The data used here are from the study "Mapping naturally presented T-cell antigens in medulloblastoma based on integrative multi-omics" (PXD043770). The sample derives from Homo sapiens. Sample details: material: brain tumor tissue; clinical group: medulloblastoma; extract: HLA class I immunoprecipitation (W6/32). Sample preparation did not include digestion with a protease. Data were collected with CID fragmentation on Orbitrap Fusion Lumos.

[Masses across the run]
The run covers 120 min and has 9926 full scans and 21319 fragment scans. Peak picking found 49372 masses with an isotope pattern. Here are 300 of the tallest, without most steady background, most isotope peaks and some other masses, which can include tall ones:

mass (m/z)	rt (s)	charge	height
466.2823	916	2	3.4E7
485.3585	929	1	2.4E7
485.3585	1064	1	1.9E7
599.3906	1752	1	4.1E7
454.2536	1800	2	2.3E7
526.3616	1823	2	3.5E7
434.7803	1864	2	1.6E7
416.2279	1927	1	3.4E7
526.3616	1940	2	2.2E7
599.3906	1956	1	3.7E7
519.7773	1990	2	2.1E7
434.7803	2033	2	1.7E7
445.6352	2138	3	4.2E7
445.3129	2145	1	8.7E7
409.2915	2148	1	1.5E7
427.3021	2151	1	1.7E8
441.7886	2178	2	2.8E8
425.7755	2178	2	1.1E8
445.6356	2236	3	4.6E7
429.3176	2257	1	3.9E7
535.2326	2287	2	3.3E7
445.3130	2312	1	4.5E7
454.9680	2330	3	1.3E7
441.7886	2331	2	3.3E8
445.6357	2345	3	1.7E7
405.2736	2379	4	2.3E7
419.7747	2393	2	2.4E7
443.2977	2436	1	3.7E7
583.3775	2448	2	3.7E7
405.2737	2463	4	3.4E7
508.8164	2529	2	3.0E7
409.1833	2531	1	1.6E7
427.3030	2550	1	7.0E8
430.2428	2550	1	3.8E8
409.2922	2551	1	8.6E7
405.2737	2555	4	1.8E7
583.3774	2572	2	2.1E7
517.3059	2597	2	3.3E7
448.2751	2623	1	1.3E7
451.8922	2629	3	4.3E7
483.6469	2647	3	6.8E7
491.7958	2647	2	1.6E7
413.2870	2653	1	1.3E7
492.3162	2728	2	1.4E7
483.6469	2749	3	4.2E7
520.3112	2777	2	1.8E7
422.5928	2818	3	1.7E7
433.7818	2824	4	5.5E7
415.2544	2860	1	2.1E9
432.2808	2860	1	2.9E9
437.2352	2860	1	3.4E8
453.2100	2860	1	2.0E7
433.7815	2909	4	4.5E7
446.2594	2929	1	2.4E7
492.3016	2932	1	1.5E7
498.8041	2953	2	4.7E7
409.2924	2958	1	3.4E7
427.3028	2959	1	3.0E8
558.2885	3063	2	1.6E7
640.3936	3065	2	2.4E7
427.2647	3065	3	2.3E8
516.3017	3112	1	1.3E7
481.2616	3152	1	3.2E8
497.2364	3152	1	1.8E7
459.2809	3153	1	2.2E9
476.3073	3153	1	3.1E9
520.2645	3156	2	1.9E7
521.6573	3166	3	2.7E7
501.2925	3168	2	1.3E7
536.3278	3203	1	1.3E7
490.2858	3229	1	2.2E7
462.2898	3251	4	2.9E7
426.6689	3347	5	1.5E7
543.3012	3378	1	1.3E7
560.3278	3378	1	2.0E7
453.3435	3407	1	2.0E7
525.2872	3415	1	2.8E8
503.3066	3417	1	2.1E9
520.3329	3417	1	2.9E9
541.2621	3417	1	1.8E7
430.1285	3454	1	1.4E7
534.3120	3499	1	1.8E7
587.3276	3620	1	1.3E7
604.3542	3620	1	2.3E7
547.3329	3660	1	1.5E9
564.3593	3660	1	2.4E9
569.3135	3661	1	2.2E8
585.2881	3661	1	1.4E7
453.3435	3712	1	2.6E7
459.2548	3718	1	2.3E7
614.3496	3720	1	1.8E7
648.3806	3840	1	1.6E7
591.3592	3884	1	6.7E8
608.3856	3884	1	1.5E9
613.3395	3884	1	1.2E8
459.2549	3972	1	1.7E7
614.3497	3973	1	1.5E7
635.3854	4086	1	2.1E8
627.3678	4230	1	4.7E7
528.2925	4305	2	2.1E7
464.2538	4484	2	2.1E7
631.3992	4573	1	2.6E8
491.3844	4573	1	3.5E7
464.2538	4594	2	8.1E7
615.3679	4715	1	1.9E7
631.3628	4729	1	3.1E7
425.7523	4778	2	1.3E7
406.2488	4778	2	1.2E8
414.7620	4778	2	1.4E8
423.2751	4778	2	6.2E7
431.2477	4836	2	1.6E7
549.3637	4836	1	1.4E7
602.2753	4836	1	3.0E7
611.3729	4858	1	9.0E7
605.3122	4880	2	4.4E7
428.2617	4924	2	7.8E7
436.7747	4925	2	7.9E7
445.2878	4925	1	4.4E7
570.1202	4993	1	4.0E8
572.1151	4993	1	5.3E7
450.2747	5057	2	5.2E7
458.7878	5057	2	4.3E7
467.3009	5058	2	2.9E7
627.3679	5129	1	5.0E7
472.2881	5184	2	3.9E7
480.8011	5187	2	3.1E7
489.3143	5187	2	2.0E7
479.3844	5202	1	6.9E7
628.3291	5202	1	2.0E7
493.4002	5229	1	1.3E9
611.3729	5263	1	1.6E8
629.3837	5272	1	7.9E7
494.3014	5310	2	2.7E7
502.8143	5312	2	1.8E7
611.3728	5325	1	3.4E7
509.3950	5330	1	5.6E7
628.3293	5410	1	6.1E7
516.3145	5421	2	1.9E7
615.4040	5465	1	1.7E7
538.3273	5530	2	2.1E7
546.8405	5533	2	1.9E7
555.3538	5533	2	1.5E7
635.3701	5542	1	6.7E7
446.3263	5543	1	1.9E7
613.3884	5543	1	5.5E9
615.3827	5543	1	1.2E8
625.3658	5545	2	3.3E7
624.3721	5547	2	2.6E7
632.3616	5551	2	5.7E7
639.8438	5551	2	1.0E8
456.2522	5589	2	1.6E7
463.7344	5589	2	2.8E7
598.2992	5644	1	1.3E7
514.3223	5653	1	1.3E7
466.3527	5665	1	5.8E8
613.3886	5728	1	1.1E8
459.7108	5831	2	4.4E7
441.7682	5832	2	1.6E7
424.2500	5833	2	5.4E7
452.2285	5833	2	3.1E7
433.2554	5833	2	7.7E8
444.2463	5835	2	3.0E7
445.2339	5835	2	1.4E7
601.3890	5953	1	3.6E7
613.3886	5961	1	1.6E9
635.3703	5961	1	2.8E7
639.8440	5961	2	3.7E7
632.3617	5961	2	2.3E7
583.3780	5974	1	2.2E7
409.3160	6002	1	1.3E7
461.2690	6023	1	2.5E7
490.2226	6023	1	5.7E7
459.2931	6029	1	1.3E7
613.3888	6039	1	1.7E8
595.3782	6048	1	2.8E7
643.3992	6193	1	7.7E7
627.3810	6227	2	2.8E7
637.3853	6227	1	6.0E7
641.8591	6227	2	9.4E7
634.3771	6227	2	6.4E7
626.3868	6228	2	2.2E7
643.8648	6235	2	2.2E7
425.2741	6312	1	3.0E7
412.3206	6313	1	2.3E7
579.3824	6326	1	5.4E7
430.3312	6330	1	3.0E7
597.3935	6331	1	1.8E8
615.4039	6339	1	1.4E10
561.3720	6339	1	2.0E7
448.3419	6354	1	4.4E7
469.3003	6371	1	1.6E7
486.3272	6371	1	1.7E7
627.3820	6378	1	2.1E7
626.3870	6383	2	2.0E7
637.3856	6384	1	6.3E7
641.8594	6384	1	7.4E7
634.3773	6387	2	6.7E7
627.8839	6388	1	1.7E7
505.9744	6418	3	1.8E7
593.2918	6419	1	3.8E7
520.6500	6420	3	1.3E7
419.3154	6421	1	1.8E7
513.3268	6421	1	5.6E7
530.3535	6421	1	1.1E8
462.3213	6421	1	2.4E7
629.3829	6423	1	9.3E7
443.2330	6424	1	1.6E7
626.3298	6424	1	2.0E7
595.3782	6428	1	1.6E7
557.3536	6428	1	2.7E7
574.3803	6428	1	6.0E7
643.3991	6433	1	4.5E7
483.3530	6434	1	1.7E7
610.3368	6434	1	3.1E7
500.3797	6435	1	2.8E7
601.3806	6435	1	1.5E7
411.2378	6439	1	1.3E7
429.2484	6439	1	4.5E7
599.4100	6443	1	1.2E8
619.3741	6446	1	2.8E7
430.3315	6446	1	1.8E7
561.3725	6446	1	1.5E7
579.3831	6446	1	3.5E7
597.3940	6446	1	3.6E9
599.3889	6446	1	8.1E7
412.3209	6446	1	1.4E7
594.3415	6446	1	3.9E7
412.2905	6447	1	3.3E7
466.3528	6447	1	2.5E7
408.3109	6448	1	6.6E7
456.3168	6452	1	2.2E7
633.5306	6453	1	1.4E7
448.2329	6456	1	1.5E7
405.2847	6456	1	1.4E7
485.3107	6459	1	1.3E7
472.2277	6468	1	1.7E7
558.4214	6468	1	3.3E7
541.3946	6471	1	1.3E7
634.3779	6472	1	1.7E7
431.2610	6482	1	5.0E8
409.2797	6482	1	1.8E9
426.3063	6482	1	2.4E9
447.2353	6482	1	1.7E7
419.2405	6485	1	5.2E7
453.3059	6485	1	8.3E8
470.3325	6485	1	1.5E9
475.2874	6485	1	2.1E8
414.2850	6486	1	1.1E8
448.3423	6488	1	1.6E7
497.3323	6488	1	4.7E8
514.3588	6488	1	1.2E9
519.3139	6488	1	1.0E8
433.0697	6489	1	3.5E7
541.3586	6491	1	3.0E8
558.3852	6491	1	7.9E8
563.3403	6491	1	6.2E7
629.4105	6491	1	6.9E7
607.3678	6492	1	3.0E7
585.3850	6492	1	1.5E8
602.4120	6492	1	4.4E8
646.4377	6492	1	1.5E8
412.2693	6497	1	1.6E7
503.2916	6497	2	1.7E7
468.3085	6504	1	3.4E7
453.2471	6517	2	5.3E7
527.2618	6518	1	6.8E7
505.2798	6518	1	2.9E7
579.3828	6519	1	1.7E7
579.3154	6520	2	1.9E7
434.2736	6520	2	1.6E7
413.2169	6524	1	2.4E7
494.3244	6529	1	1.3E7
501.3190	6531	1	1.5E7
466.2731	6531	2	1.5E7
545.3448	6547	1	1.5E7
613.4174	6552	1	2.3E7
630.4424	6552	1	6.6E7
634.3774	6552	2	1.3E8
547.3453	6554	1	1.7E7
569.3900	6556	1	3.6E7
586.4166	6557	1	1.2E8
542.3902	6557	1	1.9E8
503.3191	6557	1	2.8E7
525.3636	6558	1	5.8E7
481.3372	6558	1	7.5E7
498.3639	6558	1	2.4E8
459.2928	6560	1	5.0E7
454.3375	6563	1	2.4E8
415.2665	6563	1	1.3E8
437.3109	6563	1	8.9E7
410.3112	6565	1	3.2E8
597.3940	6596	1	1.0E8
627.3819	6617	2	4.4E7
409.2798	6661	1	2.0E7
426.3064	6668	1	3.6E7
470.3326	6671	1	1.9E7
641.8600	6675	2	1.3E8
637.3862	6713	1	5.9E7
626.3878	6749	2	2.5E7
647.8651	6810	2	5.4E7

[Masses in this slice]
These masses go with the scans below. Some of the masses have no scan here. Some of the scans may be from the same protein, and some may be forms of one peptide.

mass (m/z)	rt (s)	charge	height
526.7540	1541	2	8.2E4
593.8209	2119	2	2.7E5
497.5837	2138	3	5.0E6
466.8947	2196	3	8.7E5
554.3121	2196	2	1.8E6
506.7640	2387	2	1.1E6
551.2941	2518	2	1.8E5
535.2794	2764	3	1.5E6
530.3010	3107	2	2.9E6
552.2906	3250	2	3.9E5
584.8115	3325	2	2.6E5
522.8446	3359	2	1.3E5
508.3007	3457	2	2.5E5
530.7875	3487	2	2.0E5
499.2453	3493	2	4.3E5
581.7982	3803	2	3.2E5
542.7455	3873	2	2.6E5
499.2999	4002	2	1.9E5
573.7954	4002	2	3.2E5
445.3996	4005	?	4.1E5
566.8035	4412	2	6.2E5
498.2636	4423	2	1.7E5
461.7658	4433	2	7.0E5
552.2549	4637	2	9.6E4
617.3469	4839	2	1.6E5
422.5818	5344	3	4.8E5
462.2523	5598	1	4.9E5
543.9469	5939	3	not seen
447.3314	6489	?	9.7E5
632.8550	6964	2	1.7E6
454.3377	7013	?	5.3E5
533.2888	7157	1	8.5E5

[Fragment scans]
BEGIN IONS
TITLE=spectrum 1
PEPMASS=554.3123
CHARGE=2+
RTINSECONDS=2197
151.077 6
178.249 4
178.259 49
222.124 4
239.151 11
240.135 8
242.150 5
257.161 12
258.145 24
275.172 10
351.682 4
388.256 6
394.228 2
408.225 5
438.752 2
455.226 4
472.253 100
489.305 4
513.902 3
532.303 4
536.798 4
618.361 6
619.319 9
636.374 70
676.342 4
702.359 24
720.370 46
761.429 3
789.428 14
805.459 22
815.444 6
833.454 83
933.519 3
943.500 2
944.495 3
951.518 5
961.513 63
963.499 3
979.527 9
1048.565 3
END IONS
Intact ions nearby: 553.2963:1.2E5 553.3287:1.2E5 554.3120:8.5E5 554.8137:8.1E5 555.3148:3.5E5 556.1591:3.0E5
Peak labels: 275.172 = y(2) +QK, 388.256 = y(3) +I, 489.305 = y(4) +T, 636.374 = y(5) +F, 951.518 = y(8) +LSD, 472.253 = b(4), 619.319 = b(5) +F, 720.370 = b(6) +T, 833.454 = b(7) +I, 961.513 = b(8) +Q, 257.161 = y(2)-H2O, 258.145 = y(2)-NH3, 618.361 = y(5)-H2O, 455.226 = b(4)-NH3, 702.359 = b(6)-H2O, 351.682 = b(6)-H2O(2+), 815.444 = b(7)-H2O, 408.225 = b(7)-H2O(2+), 943.500 = b(8)-H2O, 944.495 = b(8)-NH3, 805.459 = a(7), 933.519 = a(8), 242.150 = int IQ
Proposed sequence: RLSDFTIQK
Estimated probability: 99%
Protein: Zinc finger protein 727 (ZNF727, A8MUV8)

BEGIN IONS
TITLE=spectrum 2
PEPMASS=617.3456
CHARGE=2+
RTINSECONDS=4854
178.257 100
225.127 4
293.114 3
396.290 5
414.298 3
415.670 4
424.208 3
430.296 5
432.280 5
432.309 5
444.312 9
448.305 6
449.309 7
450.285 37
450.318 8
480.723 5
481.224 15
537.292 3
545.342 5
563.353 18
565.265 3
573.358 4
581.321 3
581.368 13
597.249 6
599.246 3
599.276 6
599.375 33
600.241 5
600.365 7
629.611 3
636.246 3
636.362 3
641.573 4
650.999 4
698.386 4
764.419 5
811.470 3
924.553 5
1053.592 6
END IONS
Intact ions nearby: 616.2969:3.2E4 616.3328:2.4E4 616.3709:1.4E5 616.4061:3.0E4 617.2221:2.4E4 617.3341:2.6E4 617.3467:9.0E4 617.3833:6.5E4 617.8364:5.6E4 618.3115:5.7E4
Peak labels: none
Proposed sequence: no confident match
Several fragments fit a peptide of similar m/z: SIGNVQVLLEY, charge 2, m/z 617.84; its peaks: 424.208 = y(3), 537.292 = y(4), 636.362 = y(5), 698.386 = b(7), 764.419 = y(6), 811.470 = b(8), 924.553 = b(9), 1053.592 = b(10)

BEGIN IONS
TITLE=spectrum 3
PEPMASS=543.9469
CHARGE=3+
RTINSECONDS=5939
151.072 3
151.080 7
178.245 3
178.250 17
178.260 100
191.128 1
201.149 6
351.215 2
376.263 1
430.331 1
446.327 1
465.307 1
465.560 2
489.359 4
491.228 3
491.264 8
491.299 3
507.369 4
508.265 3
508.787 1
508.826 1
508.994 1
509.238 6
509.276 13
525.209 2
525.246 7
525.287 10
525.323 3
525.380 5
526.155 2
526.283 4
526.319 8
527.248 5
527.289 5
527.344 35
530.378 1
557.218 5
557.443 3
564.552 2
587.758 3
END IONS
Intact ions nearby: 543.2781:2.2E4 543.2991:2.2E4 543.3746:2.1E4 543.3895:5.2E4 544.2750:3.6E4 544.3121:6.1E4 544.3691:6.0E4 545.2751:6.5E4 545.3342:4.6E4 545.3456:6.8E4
Peak labels: none
Proposed sequence: no confident match

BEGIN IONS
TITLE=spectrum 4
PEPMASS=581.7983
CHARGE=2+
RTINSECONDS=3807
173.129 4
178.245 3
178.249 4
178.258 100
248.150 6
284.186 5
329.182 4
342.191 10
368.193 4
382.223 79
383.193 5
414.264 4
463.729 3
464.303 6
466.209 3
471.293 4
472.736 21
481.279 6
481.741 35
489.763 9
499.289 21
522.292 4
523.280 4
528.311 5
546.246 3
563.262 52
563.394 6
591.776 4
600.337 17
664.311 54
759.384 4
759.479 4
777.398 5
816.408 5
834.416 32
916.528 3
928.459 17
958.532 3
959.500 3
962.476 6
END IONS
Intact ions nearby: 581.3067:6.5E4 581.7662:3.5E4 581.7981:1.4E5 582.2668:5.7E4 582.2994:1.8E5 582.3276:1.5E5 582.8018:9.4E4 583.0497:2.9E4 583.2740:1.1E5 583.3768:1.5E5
Peak labels: 466.209 = y(3) +FHY, 563.262 = y(4) +P, 664.311 = y(5) +T, 777.398 = y(6) +L, 834.416 = y(7) +G, 962.476 = y(8) +Q, 481.741 = y(8)(2+), 329.182 = b(3) +SLQ, 499.289 = b(5) +GL, 600.337 = b(6) +T, 759.384 = y(6)-H2O, 816.408 = y(7)-H2O, 472.736 = y(8)-H2O(2+), 368.193 = b(4)-H2O, 481.279 = b(5)-H2O, 173.129 = a(2), 471.293 = a(5)
Proposed sequence: SLQGLTPFHY
Estimated probability: 99%
Protein: tRNA endonuclease ANKZF1 (ANKZF1, Q9H8Y5)

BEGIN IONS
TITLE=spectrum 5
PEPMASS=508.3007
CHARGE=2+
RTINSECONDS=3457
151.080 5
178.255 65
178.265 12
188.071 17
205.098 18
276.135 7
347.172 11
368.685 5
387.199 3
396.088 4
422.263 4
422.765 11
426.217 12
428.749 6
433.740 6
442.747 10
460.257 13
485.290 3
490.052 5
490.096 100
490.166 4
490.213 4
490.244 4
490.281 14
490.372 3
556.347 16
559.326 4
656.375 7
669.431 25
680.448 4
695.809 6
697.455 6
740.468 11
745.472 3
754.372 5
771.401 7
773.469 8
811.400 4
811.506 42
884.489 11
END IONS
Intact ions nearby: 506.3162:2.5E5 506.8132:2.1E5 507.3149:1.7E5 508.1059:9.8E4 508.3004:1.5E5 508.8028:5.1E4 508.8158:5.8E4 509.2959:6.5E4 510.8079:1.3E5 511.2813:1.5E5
Peak labels: 205.098 = y(1) +W, 276.135 = y(2) +A, 347.172 = y(3) +A, 460.257 = y(4) +I, 559.326 = y(5) +V, 556.347 = b(5), 669.431 = b(6) +I, 740.468 = b(7) +A, 811.506 = b(8) +A
Proposed sequence: KSQIVIAAW
Estimated probability: 99%
Protein: Unconventional myosin-Ib (MYO1B, O43795)

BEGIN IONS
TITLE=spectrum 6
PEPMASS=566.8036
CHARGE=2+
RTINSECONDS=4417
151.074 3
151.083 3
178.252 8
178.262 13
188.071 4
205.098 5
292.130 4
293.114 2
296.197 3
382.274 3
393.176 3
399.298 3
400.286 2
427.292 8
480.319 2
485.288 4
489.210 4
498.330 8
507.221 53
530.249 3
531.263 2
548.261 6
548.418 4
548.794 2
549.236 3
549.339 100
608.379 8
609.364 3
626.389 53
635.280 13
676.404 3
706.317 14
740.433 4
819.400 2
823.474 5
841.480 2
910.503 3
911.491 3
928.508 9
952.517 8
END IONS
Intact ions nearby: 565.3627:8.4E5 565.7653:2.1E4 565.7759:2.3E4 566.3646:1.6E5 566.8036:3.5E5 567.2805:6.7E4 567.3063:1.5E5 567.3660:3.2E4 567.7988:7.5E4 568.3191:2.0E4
Peak labels: 205.098 = y(1) +W, 292.130 = y(2) +S, 393.176 = y(3) +T, 507.221 = y(4) +N, 635.280 = y(5) +Q, 706.317 = y(6) +A, 819.400 = y(7) +L, 427.292 = b(4), 498.330 = b(5) +A, 626.389 = b(6) +Q, 740.433 = b(7) +N, 841.480 = b(8) +T, 928.508 = b(9) +S, 489.210 = y(4)-H2O, 296.197 = b(3)-H2O, 480.319 = b(5)-H2O, 608.379 = b(6)-H2O, 609.364 = b(6)-NH3, 823.474 = b(8)-H2O, 910.503 = b(9)-H2O, 911.491 = b(9)-NH3, 399.298 = a(4)
Proposed sequence: ISLLAQNTSW
Estimated probability: 99%
Protein: Thy-1 membrane glycoprotein (THY1, P04216)

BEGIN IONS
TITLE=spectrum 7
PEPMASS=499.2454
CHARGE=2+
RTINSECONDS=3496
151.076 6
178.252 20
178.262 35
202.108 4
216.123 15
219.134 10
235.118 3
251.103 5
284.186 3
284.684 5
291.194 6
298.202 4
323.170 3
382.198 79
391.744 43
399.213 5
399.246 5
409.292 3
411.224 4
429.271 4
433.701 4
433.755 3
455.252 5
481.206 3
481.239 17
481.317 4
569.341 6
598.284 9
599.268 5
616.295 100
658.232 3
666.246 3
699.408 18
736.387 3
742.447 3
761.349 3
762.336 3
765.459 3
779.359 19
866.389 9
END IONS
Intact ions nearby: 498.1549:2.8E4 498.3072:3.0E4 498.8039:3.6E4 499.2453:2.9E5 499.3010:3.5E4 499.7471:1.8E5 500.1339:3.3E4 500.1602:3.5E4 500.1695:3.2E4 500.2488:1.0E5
Peak labels: 219.134 = y(2) +SL, 382.198 = y(3) +Y, 616.295 = b(6), 779.359 = b(7) +Y, 866.389 = b(8) +S, 736.387 = y(7)-H2O, 598.284 = b(6)-H2O, 599.268 = b(6)-NH3, 761.349 = b(7)-H2O, 762.336 = b(7)-NH3, 251.103 = int YS
Proposed sequence: NETTGLYSL
Estimated probability: 90%
Protein: Dual adapter for phosphotyrosine and 3-phosphotyrosine and 3-phosphoinositide (DAPP1, Q9UN19)

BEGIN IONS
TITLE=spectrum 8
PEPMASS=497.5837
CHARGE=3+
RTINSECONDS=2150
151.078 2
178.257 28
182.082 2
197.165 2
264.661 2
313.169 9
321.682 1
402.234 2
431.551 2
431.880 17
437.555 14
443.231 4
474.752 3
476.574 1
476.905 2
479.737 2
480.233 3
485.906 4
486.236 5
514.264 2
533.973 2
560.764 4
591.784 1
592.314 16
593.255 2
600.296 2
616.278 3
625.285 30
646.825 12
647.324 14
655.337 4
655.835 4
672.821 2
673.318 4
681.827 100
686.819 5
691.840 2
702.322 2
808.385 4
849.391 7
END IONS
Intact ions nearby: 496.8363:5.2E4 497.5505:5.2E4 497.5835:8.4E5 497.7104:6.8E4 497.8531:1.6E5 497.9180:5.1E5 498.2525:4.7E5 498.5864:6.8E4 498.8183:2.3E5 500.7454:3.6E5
Peak labels: 182.082 = y(1) +Y, 702.322 = y(5), 849.391 = y(6) +F, 560.764 = y(8)(2+) +RD, 625.285 = y(9)(2+) +E, 681.827 = y(10)(2+) +L, 321.682 = b(5)(2+), 655.337 = b(10)(2+), 616.278 = y(9)-H2O(2+), 672.821 = y(10)-H2O(2+), 673.318 = y(10)-NH3(2+), 313.169 = b(5)-NH3(2+), 646.825 = b(10)-NH3(2+), 514.264 = int LERD, 647.324 = b(10)-NH3(2+) M+1, 655.835 = b(10)(2+) M+1
Proposed sequence: KLERDFSRYNY
Estimated probability: 99%
Protein: Unconventional myosin-Ib (MYO1B, O43795)

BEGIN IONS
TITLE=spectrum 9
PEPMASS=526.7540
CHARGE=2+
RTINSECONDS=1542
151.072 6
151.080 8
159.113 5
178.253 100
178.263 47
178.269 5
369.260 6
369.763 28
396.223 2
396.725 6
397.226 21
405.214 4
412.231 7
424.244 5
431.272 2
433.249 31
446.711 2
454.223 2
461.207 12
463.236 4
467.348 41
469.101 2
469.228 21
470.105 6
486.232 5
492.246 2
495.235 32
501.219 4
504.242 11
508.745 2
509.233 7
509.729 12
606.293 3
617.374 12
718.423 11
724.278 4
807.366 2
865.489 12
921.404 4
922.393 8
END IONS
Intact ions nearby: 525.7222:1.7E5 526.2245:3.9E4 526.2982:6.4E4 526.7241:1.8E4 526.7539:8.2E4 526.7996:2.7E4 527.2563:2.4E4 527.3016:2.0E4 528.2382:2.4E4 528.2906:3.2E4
Peak labels: 405.214 = b(3) +KEF, 492.246 = b(4) +S, 606.293 = b(5) +N, 807.366 = b(7) +SN, 921.404 = b(8) +N, 461.207 = b(8)(2+)
Proposed sequence: KEFSNSNNL
Estimated probability: 90%
Protein: Zinc finger E-box-binding homeobox 2 (ZEB2, O60315)

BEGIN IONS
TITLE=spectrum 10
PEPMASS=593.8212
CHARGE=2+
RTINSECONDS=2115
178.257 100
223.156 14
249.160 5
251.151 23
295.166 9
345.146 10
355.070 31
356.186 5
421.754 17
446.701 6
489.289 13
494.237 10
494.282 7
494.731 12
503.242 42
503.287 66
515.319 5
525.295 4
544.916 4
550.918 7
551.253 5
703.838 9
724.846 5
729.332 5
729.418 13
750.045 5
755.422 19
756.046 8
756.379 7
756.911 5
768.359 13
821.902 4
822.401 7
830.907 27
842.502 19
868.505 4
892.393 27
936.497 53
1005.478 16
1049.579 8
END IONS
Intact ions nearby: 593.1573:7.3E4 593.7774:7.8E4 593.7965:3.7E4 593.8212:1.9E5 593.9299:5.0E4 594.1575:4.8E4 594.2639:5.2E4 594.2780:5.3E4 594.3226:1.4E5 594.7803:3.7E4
Peak labels: 345.146 = y(2) +YY, 936.497 = y(8), 1049.579 = y(9) +I, 525.295 = y(9)(2+), 251.151 = b(2) +HI, 729.418 = b(7), 842.502 = b(8) +L, 421.754 = b(8)(2+), 503.287 = b(9)(2+) +Y, 494.282 = b(9)-H2O(2+), 223.156 = a(2)
Proposed sequence: HIGKGVHLYY
Estimated probability: 99%
Protein: Mothers against decapentaplegic homolog 1 (SMAD1, Q15797) (or a close relative)

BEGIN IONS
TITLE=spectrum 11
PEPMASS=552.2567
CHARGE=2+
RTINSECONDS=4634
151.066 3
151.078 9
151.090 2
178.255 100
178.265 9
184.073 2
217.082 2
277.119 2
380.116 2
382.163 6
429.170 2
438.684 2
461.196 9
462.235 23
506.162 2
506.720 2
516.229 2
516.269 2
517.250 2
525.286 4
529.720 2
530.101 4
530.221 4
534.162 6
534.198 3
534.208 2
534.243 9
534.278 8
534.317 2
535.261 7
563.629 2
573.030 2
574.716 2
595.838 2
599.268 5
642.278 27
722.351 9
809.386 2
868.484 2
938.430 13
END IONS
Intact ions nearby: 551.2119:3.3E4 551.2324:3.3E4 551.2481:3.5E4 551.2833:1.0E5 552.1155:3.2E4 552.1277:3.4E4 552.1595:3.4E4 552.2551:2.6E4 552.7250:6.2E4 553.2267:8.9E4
Peak labels: 382.163 = y(3) +SEF, 642.278 = y(5) +PY, 462.235 = b(4), 722.351 = b(6) +PY, 809.386 = b(7) +S, 938.430 = b(8) +E, 277.119 = y(2)-H2O
Proposed sequence: LSFNPYSEF
Estimated probability: 99%
Protein: Histone-binding protein RBBP7 (RBBP7, Q16576) (or a close relative)

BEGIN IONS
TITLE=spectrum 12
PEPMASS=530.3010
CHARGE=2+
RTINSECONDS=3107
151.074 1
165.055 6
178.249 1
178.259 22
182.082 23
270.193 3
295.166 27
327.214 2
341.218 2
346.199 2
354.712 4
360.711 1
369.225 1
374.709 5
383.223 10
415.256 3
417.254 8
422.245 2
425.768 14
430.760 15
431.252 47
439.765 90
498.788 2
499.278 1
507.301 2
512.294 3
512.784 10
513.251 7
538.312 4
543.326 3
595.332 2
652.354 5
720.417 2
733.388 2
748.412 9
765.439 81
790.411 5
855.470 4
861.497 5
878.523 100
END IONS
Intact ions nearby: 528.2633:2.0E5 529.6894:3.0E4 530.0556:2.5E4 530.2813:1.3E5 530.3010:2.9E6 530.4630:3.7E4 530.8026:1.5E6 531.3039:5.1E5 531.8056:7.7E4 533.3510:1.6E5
Peak labels: 182.082 = y(1) +Y, 295.166 = y(2) +L, 733.388 = y(7), 790.411 = y(8) +G, 270.193 = b(2) +RL, 327.214 = b(3) +G, 538.312 = b(5) +PN, 595.332 = b(6) +G, 652.354 = b(7) +G, 765.439 = b(8) +L, 383.223 = b(8)(2+), 878.523 = b(9) +L, 439.765 = b(9)(2+), 748.412 = b(8)-NH3, 374.709 = b(8)-NH3(2+), 861.497 = b(9)-NH3, 430.760 = b(9)-H2O(2+), 431.252 = b(9)-NH3(2+), 341.218 = int GGLL
Proposed sequence: RLGPNGGLLY
Estimated probability: 99%
Protein: GPN-loop GTPase 2 (GPN2, Q9H9Y4)

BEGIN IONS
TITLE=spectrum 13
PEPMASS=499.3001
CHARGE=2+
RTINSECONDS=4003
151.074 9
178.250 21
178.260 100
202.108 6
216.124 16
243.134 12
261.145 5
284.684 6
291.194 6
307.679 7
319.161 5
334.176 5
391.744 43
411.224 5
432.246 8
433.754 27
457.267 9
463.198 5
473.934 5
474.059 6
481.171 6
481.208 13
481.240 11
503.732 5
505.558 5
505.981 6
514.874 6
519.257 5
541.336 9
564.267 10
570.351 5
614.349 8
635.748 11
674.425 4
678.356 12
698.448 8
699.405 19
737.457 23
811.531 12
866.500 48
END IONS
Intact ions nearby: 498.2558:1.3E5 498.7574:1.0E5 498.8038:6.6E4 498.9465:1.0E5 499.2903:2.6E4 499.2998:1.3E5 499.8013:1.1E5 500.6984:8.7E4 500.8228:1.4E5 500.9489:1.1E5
Peak labels: 261.145 = y(2) +EI, 457.267 = y(4) +PV, 570.351 = y(5) +L, 698.448 = y(6) +K, 811.531 = y(7) +I, 541.336 = b(5), 737.457 = b(7) +PV, 866.500 = b(8) +E, 433.754 = b(8)(2+), 243.134 = y(2)-H2O, 411.224 = b(4)-NH3
Proposed sequence: GEIKLPVEI
Estimated probability: 99%
Protein: Kinesin heavy chain isoform 5A (KIF5A, Q12840)

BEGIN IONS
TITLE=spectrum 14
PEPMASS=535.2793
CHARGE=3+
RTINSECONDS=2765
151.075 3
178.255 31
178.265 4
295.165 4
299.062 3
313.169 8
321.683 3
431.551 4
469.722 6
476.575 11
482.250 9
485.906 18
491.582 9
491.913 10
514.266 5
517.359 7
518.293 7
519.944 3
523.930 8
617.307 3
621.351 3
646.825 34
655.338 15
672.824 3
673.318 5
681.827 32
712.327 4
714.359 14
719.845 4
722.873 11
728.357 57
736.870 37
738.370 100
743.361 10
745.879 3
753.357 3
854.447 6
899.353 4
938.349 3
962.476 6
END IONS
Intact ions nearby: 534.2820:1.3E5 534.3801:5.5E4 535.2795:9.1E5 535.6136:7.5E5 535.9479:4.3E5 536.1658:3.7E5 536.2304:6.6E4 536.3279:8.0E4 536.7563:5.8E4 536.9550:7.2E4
Compared with scan 8, the neutral mass is about 113.09 Da heavier. Shared peaks include that scan's b(5)(2+) and b(10)(2+). Moved by the same mass, divided by the ion's charge: that scan's y(1) to 295.165 (y(2) here), y(6) to 962.476 (y(7) here), y(8)(2+) to 617.307 (y(9)(2+) here), y(9)(2+) to 681.827 (y(10)(2+) here), y(10)(2+) to 738.370 (y(11)(2+) here).
Peak labels: 295.165 = y(2) +YL, 962.476 = y(7), 617.307 = y(9)(2+) +RD, 681.827 = y(10)(2+) +E, 738.370 = y(11)(2+) +L, 321.683 = b(5)(2+), 655.338 = b(10)(2+), 736.870 = b(11)(2+) +Y, 672.824 = y(10)-H2O(2+), 673.318 = y(10)-NH3(2+), 313.169 = b(5)-NH3(2+), 646.825 = b(10)-NH3(2+), 728.357 = b(11)-NH3(2+), 514.266 = int LERD
Proposed sequence: KLERDFSRYNYL
Estimated probability: 99%
Protein: Unconventional myosin-Ib (MYO1B, O43795)

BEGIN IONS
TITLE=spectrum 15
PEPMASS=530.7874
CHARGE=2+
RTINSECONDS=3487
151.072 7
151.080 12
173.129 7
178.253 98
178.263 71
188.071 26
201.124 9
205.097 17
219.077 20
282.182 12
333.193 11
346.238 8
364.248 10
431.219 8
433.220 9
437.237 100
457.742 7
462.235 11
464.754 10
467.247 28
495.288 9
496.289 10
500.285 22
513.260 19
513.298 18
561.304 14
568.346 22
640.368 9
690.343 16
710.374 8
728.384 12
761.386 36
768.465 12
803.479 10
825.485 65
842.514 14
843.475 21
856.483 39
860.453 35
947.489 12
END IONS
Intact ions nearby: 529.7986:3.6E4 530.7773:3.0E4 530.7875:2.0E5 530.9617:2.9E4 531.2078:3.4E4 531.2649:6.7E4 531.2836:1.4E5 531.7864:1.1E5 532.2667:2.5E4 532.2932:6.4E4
Peak labels: 205.097 = y(1) +W, 333.193 = y(2) +K, 462.235 = y(3) +E, 561.304 = y(4) +V, 690.343 = y(5) +E, 761.386 = y(6) +A, 860.453 = y(7) +V, 947.489 = y(8) +S, 201.124 = b(2) +IS, 728.384 = b(7), 856.483 = b(8) +K, 282.182 = b(3)-H2O, 710.374 = b(7)-H2O, 173.129 = a(2)
Proposed sequence: ISVAEVEKW
Estimated probability: 99%
Protein: Methionine synthase (MTR, Q99707)

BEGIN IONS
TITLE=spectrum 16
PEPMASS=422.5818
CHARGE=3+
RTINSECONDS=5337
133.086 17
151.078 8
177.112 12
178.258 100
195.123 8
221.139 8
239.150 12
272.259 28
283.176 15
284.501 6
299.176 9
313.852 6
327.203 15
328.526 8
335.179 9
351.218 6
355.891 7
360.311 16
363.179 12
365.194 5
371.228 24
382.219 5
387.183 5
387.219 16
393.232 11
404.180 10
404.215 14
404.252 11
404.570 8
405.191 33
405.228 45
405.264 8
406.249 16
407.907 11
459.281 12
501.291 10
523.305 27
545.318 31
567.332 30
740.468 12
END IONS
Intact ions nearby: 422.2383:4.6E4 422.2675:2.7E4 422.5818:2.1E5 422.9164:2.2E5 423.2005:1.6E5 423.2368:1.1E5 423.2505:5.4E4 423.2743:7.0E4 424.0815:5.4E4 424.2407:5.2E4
Peak labels: none
Proposed sequence: no confident match

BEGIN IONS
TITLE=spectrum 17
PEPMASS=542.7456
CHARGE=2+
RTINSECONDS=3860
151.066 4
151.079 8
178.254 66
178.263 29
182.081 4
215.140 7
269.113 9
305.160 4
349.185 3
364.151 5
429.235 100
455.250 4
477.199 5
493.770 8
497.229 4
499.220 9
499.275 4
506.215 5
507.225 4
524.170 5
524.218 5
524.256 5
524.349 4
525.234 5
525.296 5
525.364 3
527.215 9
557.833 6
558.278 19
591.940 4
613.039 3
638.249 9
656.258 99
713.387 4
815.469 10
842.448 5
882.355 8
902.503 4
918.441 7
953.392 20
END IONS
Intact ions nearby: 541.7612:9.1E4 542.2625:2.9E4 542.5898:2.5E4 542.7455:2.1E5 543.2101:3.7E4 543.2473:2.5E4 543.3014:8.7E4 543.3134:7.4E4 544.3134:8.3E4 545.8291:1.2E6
Peak labels: 429.235 = y(4), 558.278 = y(5) +E, 364.151 = b(3) +SEF, 527.215 = b(4) +Y, 656.258 = b(5) +E, 882.355 = b(7) +PE, 953.392 = b(8) +A, 638.249 = b(5)-H2O, 499.220 = a(4)
Proposed sequence: SEFYEPEAL
Estimated probability: 99%
Protein: RUN and FYVE domain-containing protein 1 (RUFY1, Q96T51)

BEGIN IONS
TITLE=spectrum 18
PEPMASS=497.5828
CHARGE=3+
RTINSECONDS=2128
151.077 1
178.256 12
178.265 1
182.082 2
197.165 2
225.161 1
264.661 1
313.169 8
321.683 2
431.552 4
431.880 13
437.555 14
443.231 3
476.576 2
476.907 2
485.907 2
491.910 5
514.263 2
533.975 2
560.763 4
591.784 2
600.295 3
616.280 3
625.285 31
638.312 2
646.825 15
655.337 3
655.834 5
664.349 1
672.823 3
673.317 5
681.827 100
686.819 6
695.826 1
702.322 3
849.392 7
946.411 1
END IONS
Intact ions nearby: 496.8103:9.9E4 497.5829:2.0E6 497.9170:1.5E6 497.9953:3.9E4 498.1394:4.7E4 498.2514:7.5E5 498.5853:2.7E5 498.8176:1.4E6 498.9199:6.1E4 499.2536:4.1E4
The same precursor as scan 8 and at about the same time. Recurring here: that scan's b(5)(2+), b(10)(2+), y(1), y(5), y(6), y(8)(2+), y(9)(2+) and y(10)(2+).
Peak labels: 182.082 = y(1) +Y, 702.322 = y(5), 849.392 = y(6) +F, 560.763 = y(8)(2+) +RD, 625.285 = y(9)(2+) +E, 681.827 = y(10)(2+) +L, 321.683 = b(5)(2+), 655.337 = b(10)(2+), 946.411 = y(7)-H2O, 616.280 = y(9)-H2O(2+), 672.823 = y(10)-H2O(2+), 673.317 = y(10)-NH3(2+), 225.161 = b(2)-NH3, 313.169 = b(5)-NH3(2+), 646.825 = b(10)-NH3(2+), 491.910 = parent-NH3(3+), 514.263 = int LERD, 655.834 = b(10)(2+) M+1
Proposed sequence: KLERDFSRYNY
Estimated probability: 99%
Protein: Unconventional myosin-Ib (MYO1B, O43795)

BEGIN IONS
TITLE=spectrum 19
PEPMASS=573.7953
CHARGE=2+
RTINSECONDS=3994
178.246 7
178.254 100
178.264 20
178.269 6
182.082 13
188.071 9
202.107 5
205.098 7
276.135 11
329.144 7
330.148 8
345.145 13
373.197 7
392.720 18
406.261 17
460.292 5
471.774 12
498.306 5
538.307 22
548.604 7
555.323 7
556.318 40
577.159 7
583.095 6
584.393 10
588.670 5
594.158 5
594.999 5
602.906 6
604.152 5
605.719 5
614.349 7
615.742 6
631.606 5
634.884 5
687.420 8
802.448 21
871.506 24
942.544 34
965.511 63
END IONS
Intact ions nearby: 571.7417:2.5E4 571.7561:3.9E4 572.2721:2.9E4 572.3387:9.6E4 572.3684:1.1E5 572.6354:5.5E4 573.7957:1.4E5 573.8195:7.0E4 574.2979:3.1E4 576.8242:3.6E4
Peak labels: 182.082 = y(1) +Y, 345.145 = y(2) +Y, 460.292 = b(4), 687.420 = b(6) +NL, 802.448 = b(7) +D, 965.511 = b(8) +Y, 392.720 = b(7)-H2O(2+)
Proposed sequence: KLAFNLDYY
Estimated probability: 99%
Protein: GPN-loop GTPase 2 (GPN2, Q9H9Y4)

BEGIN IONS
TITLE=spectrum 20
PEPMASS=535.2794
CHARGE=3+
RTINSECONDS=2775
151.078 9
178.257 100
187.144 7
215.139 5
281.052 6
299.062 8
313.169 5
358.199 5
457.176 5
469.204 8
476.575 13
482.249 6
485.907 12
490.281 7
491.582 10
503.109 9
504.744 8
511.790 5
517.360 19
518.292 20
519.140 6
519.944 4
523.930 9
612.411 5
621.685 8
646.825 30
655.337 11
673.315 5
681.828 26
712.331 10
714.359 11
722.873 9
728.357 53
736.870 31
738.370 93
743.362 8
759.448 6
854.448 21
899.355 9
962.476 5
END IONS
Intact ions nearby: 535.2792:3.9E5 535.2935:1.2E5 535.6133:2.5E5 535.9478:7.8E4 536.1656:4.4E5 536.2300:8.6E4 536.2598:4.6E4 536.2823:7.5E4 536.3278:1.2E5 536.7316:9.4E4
The same precursor as scan 14 and at about the same time. Shared peaks include scan 14's b(10)(2+), b(11)(2+), y(7), y(10)(2+) and y(11)(2+).
Peak labels: 962.476 = y(7), 681.828 = y(10)(2+) +ERD, 738.370 = y(11)(2+) +L, 655.337 = b(10)(2+), 736.870 = b(11)(2+) +Y, 673.315 = y(10)-NH3(2+), 313.169 = b(5)-NH3(2+), 646.825 = b(10)-NH3(2+), 728.357 = b(11)-NH3(2+)
Proposed sequence: KLERDFSRYNYL
Estimated probability: 90%
Protein: Unconventional myosin-Ib (MYO1B, O43795)
Another precursor seems to contribute: TIGKVLM[+15.9949]QY, charge 2, m/z 534.79; its peaks: 215.139 = b(2), 457.176 = y(3), 612.411 = b(6), 759.448 = b(7), 854.448 = y(7)

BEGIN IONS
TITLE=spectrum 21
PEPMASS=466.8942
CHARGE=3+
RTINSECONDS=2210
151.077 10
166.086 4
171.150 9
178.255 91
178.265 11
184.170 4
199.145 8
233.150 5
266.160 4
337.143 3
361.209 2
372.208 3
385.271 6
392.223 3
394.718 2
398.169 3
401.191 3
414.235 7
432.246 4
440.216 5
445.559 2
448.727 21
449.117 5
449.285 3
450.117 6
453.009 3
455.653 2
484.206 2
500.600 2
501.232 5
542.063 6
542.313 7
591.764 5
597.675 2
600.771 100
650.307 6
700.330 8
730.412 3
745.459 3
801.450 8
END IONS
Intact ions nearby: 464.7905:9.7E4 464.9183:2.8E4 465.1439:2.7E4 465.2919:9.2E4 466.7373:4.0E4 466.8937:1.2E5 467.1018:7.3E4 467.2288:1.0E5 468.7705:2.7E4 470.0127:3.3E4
Peak labels: 398.169 = y(6)(2+), 600.771 = y(9)(2+) +YKN, 650.307 = y(10)(2+) +V, 199.145 = b(2) +VV, 394.718 = b(7)(2+), 591.764 = y(9)-H2O(2+), 171.150 = a(2)
Proposed sequence: VVYKNPSEYHY
Estimated probability: 90%
Protein: Ribonuclease P protein subunit p14 (RPP14, O95059)

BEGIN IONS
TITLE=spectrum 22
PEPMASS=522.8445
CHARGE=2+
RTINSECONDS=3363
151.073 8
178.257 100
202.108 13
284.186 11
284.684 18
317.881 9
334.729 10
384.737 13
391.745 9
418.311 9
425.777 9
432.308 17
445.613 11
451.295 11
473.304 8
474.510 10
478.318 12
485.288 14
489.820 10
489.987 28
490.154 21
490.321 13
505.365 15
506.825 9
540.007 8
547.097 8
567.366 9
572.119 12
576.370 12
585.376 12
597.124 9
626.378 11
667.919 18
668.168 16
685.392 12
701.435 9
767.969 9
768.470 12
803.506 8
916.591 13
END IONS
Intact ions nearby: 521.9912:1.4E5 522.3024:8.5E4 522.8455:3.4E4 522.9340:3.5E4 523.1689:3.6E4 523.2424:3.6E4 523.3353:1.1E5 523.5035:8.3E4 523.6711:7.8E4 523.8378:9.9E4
Peak labels: 803.506 = y(7), 916.591 = y(8) +L, 432.308 = b(8)(2+)
Proposed sequence: KLGKLPLLY
Estimated probability: 90%
Protein: Inactive N-acetylated-alpha-linked acidic dipeptidase-like protein 2 (NAALADL2, Q58DX5)

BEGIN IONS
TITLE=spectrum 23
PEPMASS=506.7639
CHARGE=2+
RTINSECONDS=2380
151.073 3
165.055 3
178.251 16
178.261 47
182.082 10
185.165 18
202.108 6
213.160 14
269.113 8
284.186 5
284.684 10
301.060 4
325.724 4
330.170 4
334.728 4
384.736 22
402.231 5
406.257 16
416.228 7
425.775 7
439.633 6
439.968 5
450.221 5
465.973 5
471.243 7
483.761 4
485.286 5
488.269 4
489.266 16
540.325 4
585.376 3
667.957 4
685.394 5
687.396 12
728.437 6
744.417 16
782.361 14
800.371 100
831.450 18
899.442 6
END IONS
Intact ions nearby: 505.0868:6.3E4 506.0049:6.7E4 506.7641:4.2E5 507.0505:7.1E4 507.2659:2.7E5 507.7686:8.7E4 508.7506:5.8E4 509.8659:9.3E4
Peak labels: 182.082 = y(1) +Y, 269.113 = y(2) +S, 800.371 = y(7), 899.442 = y(8) +V, 450.221 = y(8)(2+), 213.160 = b(2) +IV, 540.325 = b(5) +GRN, 687.396 = b(6) +F, 744.417 = b(7) +G, 831.450 = b(8) +S, 416.228 = b(8)(2+), 782.361 = y(7)-H2O, 185.165 = a(2)
Proposed sequence: IVGRNFGSY
Estimated probability: 99%
Protein: Dynein light chain 1, cytoplasmic (DYNLL1, P63167) (or a close relative)

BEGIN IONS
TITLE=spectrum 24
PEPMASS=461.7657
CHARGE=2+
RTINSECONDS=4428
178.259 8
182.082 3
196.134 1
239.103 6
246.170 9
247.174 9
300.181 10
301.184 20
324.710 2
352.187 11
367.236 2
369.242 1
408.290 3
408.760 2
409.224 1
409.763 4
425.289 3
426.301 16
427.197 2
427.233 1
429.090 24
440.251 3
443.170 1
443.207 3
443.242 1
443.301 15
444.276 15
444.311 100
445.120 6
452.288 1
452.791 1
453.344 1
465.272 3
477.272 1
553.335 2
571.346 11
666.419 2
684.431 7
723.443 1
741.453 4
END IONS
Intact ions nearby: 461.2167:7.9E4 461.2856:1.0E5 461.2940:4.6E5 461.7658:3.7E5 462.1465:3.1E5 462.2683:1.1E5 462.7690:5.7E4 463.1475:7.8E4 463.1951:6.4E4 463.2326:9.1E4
Peak labels: 182.082 = y(1) +Y, 239.103 = y(2) +G, 352.187 = y(3) +I, 465.272 = y(4) +L, 571.346 = b(5), 684.431 = b(6) +I, 741.453 = b(7) +G, 440.251 = b(4)-H2O, 553.335 = b(5)-H2O, 666.419 = b(6)-H2O, 723.443 = b(7)-H2O
Proposed sequence: DLKTLIGY
Estimated probability: 80%
Competing matches: TVGSLILGY (5%)
The fragments do not clearly separate these candidates.

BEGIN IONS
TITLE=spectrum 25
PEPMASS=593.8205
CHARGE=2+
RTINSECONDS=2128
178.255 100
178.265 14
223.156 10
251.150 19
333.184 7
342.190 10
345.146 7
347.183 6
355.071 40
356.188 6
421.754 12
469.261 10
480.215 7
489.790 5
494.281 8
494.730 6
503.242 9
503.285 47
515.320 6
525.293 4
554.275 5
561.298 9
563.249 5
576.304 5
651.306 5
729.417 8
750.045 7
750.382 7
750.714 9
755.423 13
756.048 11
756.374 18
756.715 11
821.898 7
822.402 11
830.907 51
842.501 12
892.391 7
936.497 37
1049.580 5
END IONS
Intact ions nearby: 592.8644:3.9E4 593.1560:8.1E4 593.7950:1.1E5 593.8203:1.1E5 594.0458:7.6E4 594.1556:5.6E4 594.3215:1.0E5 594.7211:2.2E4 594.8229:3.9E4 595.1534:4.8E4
The same precursor as scan 10 and at about the same time. Recurring here: that scan's b(7), b(8), b(8)(2+), b(9)(2+), y(2), y(8), y(9) and y(9)(2+).
Peak labels: 345.146 = y(2) +YY, 936.497 = y(8), 1049.580 = y(9) +I, 525.293 = y(9)(2+), 251.150 = b(2) +HI, 729.417 = b(7), 842.501 = b(8) +L, 421.754 = b(8)(2+), 503.285 = b(9)(2+) +Y, 494.281 = b(9)-H2O(2+), 223.156 = a(2)
Proposed sequence: HIGKGVHLYY
Estimated probability: 99%
Protein: Mothers against decapentaplegic homolog 1 (SMAD1, Q15797) (or a close relative)

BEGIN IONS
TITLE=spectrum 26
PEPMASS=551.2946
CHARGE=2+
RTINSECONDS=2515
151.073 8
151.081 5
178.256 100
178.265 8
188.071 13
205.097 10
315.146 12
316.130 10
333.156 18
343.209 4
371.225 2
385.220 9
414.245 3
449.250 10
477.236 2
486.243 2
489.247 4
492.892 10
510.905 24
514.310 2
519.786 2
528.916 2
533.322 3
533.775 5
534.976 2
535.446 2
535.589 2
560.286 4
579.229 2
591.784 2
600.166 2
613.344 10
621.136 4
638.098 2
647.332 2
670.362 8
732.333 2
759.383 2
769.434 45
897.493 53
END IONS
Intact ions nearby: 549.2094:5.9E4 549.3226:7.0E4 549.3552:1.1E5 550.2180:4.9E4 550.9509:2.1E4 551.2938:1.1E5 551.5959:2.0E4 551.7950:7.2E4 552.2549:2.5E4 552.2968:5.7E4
Peak labels: 205.097 = y(1) +W, 333.156 = y(2) +Q, 489.247 = y(4) +GV, 560.286 = y(5) +A, 759.383 = y(7) +AQ, 343.209 = b(3) +RSV, 414.245 = b(4) +A, 613.344 = b(6) +QA, 670.362 = b(7) +G, 769.434 = b(8) +V, 385.220 = b(8)(2+), 897.493 = b(9) +Q, 449.250 = b(9)(2+), 315.146 = y(2)-H2O, 316.130 = y(2)-NH3
Proposed sequence: RSVAQAGVQW
Estimated probability: 99%
Protein: UPF0764 protein C16orf89 (C16orf89, Q6UX73) (or a close relative)

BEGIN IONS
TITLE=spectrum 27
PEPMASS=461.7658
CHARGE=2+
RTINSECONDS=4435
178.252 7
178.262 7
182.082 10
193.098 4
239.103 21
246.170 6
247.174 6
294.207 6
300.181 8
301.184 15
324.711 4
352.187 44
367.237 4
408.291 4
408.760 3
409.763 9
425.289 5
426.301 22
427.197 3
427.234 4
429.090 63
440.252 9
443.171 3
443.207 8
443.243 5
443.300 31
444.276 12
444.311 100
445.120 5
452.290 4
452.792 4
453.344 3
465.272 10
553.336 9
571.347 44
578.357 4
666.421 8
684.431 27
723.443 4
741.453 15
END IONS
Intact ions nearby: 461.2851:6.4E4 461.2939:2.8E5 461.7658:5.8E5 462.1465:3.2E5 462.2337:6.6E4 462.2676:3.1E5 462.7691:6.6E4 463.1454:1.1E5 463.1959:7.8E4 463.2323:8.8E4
Peak labels: 182.082 = y(1) +Y, 239.103 = y(2) +G, 352.187 = y(3) +I, 465.272 = y(4) +L, 571.347 = b(5), 684.431 = b(6) +I, 741.453 = b(7) +G, 440.252 = b(4)-H2O, 553.336 = b(5)-H2O, 666.421 = b(6)-H2O, 723.443 = b(7)-H2O
Proposed sequence: DLKTLIGY
Estimated probability: 65%
Competing matches: TVGSLILGY (20%)
The fragments do not clearly separate these candidates.

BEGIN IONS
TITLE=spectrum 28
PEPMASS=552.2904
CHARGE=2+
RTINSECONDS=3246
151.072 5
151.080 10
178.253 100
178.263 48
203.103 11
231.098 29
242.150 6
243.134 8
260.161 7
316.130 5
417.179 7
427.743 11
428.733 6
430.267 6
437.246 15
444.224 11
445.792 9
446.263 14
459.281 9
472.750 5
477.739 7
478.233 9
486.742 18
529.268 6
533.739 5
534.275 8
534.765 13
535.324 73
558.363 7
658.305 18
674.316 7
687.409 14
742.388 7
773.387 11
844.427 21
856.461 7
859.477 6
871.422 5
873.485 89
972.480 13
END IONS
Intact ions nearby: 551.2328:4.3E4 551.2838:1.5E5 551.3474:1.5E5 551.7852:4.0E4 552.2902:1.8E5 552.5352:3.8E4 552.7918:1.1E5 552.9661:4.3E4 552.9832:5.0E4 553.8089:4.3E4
Peak labels: 260.161 = y(2) +QL, 430.267 = y(4) +VA, 558.363 = y(5) +K, 687.409 = y(6) +E, 873.485 = y(7) +W, 437.246 = y(7)(2+), 231.098 = b(2) +TE, 417.179 = b(3) +W, 674.316 = b(5) +EK, 773.387 = b(6) +V, 844.427 = b(7) +A, 972.480 = b(8) +Q, 486.742 = b(8)(2+), 242.150 = y(2)-H2O, 243.134 = y(2)-NH3, 856.461 = y(7)-NH3, 428.733 = y(7)-NH3(2+), 477.739 = b(8)-H2O(2+), 478.233 = b(8)-NH3(2+), 203.103 = a(2), 316.130 = int EW, 444.224 = int WEK
Proposed sequence: TEWEKVAQL
Estimated probability: 99%
Protein: Clathrin light chain B (CLTB, P09497)

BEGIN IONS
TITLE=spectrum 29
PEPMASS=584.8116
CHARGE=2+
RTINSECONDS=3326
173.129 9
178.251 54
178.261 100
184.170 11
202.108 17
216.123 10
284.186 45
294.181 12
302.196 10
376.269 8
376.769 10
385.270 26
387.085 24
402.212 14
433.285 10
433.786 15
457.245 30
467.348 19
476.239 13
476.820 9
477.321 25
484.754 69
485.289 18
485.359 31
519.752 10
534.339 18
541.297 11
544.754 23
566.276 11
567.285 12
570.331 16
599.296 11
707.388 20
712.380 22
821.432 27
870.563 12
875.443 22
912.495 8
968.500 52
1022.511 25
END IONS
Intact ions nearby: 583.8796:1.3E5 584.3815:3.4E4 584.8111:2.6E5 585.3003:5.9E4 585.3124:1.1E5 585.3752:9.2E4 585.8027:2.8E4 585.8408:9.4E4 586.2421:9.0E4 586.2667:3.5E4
Peak labels: 294.181 = y(2) +FK, 457.245 = y(3) +Y, 570.331 = y(4) +I, 707.388 = y(5) +H, 821.432 = y(6) +N, 968.500 = y(7) +F, 484.754 = y(7)(2+), 541.297 = y(8)(2+) +L, 599.296 = b(5), 712.380 = b(6) +I, 875.443 = b(7) +Y, 1022.511 = b(8) +F, 476.239 = y(7)-NH3(2+), 173.129 = a(2)
Proposed sequence: SLFNHIYFK
Estimated probability: 99%
Protein: V-type proton ATPase 116 kDa subunit a 1 (ATP6V0A1, Q93050)

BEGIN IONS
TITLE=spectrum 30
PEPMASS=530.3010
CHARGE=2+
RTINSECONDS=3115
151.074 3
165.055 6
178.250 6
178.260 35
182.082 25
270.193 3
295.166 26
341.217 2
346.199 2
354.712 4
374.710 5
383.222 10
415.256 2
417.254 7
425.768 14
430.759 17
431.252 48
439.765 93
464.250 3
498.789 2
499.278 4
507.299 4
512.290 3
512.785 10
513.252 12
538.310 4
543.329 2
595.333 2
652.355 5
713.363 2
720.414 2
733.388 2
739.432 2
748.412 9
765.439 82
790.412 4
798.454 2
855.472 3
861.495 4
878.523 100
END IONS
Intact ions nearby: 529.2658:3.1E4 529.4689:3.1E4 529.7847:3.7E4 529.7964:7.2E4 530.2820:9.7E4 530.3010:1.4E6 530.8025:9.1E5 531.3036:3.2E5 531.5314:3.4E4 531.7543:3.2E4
Same precursor as scan 12 and at about the same time. Shared peaks include that scan's b(8), b(8)(2+), b(9), b(9)(2+), y(1), y(2), y(7) and y(8).
Peak labels: 182.082 = y(1) +Y, 295.166 = y(2) +L, 733.388 = y(7), 790.412 = y(8) +G, 270.193 = b(2) +RL, 538.310 = b(5) +GPN, 595.333 = b(6) +G, 652.355 = b(7) +G, 765.439 = b(8) +L, 383.222 = b(8)(2+), 878.523 = b(9) +L, 439.765 = b(9)(2+), 748.412 = b(8)-NH3, 374.710 = b(8)-NH3(2+), 861.495 = b(9)-NH3, 430.759 = b(9)-H2O(2+), 431.252 = b(9)-NH3(2+), 341.217 = int GGLL
Proposed sequence: RLGPNGGLLY
Estimated probability: 99%
Protein: GPN-loop GTPase 2 (GPN2, Q9H9Y4)

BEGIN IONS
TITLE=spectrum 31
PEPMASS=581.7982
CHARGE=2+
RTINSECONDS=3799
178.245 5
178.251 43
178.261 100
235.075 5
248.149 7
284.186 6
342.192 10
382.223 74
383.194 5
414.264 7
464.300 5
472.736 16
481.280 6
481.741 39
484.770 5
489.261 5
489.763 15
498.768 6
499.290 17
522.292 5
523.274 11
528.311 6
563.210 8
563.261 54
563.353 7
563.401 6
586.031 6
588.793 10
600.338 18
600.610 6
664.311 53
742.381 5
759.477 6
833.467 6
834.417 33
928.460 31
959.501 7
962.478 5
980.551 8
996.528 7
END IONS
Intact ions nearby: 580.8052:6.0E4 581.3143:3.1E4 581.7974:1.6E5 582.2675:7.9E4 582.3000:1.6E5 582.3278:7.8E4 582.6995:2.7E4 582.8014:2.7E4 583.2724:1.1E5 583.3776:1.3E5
The same precursor as scan 4 and at about the same time. The peaks in common include that scan's b(5), b(6), y(4), y(5), y(7), y(8) and y(8)(2+).
Peak labels: 563.261 = y(4), 664.311 = y(5) +T, 834.417 = y(7) +GL, 962.478 = y(8) +Q, 481.741 = y(8)(2+), 499.290 = b(5), 600.338 = b(6) +T, 472.736 = y(8)-H2O(2+), 481.280 = b(5)-H2O
Proposed sequence: SLQGLTPFHY
Estimated probability: 90%
Protein: tRNA endonuclease ANKZF1 (ANKZF1, Q9H8Y5)

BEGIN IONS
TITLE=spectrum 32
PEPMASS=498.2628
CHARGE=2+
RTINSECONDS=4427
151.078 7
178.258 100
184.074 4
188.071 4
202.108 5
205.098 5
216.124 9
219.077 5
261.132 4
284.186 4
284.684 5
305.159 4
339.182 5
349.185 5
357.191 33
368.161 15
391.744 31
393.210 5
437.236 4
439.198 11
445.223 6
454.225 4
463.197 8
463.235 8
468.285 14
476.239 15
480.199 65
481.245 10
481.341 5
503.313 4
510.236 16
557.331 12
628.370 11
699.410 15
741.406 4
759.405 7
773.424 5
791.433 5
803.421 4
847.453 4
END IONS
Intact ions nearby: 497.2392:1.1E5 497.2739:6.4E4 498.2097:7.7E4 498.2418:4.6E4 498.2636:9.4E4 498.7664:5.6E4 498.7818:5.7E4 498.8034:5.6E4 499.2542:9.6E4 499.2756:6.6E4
Peak labels: 205.098 = y(1) +W, 368.161 = y(2) +Y, 439.198 = y(3) +A, 510.236 = y(4) +A, 557.331 = b(6), 628.370 = b(7) +A, 791.433 = b(8) +Y, 468.285 = b(5)-H2O, 773.424 = b(8)-H2O
Proposed sequence: AVTTIAAYW
Estimated probability: 99%
Protein: Unconventional myosin-Ib (MYO1B, O43795)

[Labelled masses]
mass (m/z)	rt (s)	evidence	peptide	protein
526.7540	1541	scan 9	KEFSNSNNL	ZEB2
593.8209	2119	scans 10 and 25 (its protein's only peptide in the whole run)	HIGKGVHLYY	SMAD1 (or a close relative) (rests on one peptide)
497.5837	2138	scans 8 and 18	KLERDFSRYNY	MYO1B
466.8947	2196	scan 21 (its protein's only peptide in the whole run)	VVYKNPSEYHY	RPP14 (rests on one peptide)
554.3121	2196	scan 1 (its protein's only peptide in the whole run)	RLSDFTIQK	ZNF727 (rests on one peptide)
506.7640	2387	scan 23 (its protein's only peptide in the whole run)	IVGRNFGSY	DYNLL1 (or a close relative) (rests on one peptide)
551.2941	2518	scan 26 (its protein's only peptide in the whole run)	RSVAQAGVQW	C16orf89 (or a close relative) (rests on one peptide)
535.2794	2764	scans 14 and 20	KLERDFSRYNYL	MYO1B
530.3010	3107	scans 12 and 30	RLGPNGGLLY	GPN2
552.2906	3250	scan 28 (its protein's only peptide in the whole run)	TEWEKVAQL	CLTB (rests on one peptide)
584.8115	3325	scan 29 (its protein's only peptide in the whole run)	SLFNHIYFK	ATP6V0A1 (rests on one peptide)
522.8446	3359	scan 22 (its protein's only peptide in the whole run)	KLGKLPLLY	NAALADL2 (rests on one peptide)
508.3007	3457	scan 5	KSQIVIAAW	MYO1B
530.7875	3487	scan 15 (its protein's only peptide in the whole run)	ISVAEVEKW	MTR (rests on one peptide)
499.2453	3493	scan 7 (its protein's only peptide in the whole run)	NETTGLYSL	DAPP1 (rests on one peptide)
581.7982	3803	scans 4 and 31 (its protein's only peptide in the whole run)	SLQGLTPFHY	ANKZF1 (rests on one peptide)
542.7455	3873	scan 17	SEFYEPEAL	RUFY1
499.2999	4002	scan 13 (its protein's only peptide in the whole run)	GEIKLPVEI	KIF5A (rests on one peptide)
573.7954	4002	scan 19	KLAFNLDYY	GPN2
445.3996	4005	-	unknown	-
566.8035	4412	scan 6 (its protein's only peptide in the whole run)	ISLLAQNTSW	THY1 (rests on one peptide)
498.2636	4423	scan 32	AVTTIAAYW	MYO1B
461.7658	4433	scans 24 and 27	DLKTLIGY (uncertain)	-
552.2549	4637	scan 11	LSFNPYSEF	RBBP7 (or a close relative)
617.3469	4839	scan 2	unknown	-
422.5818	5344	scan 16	unknown	-
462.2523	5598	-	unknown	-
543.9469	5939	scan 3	unknown	-
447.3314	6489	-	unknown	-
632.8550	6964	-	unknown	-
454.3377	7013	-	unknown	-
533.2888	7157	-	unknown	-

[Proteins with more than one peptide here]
- Scans 5, 8, 14, 18, 20 and 32: 4 peptides of Unconventional myosin-Ib (MYO1B, O43795). These scans cover residues 224-235, 729-737 and 782-790 of its 1136 residues.
- Scans 12, 19 and 30: 2 peptides of GPN-loop GTPase 2 (GPN2, Q9H9Y4). These scans cover residues 74-83 and 188-196 of its 310 residues.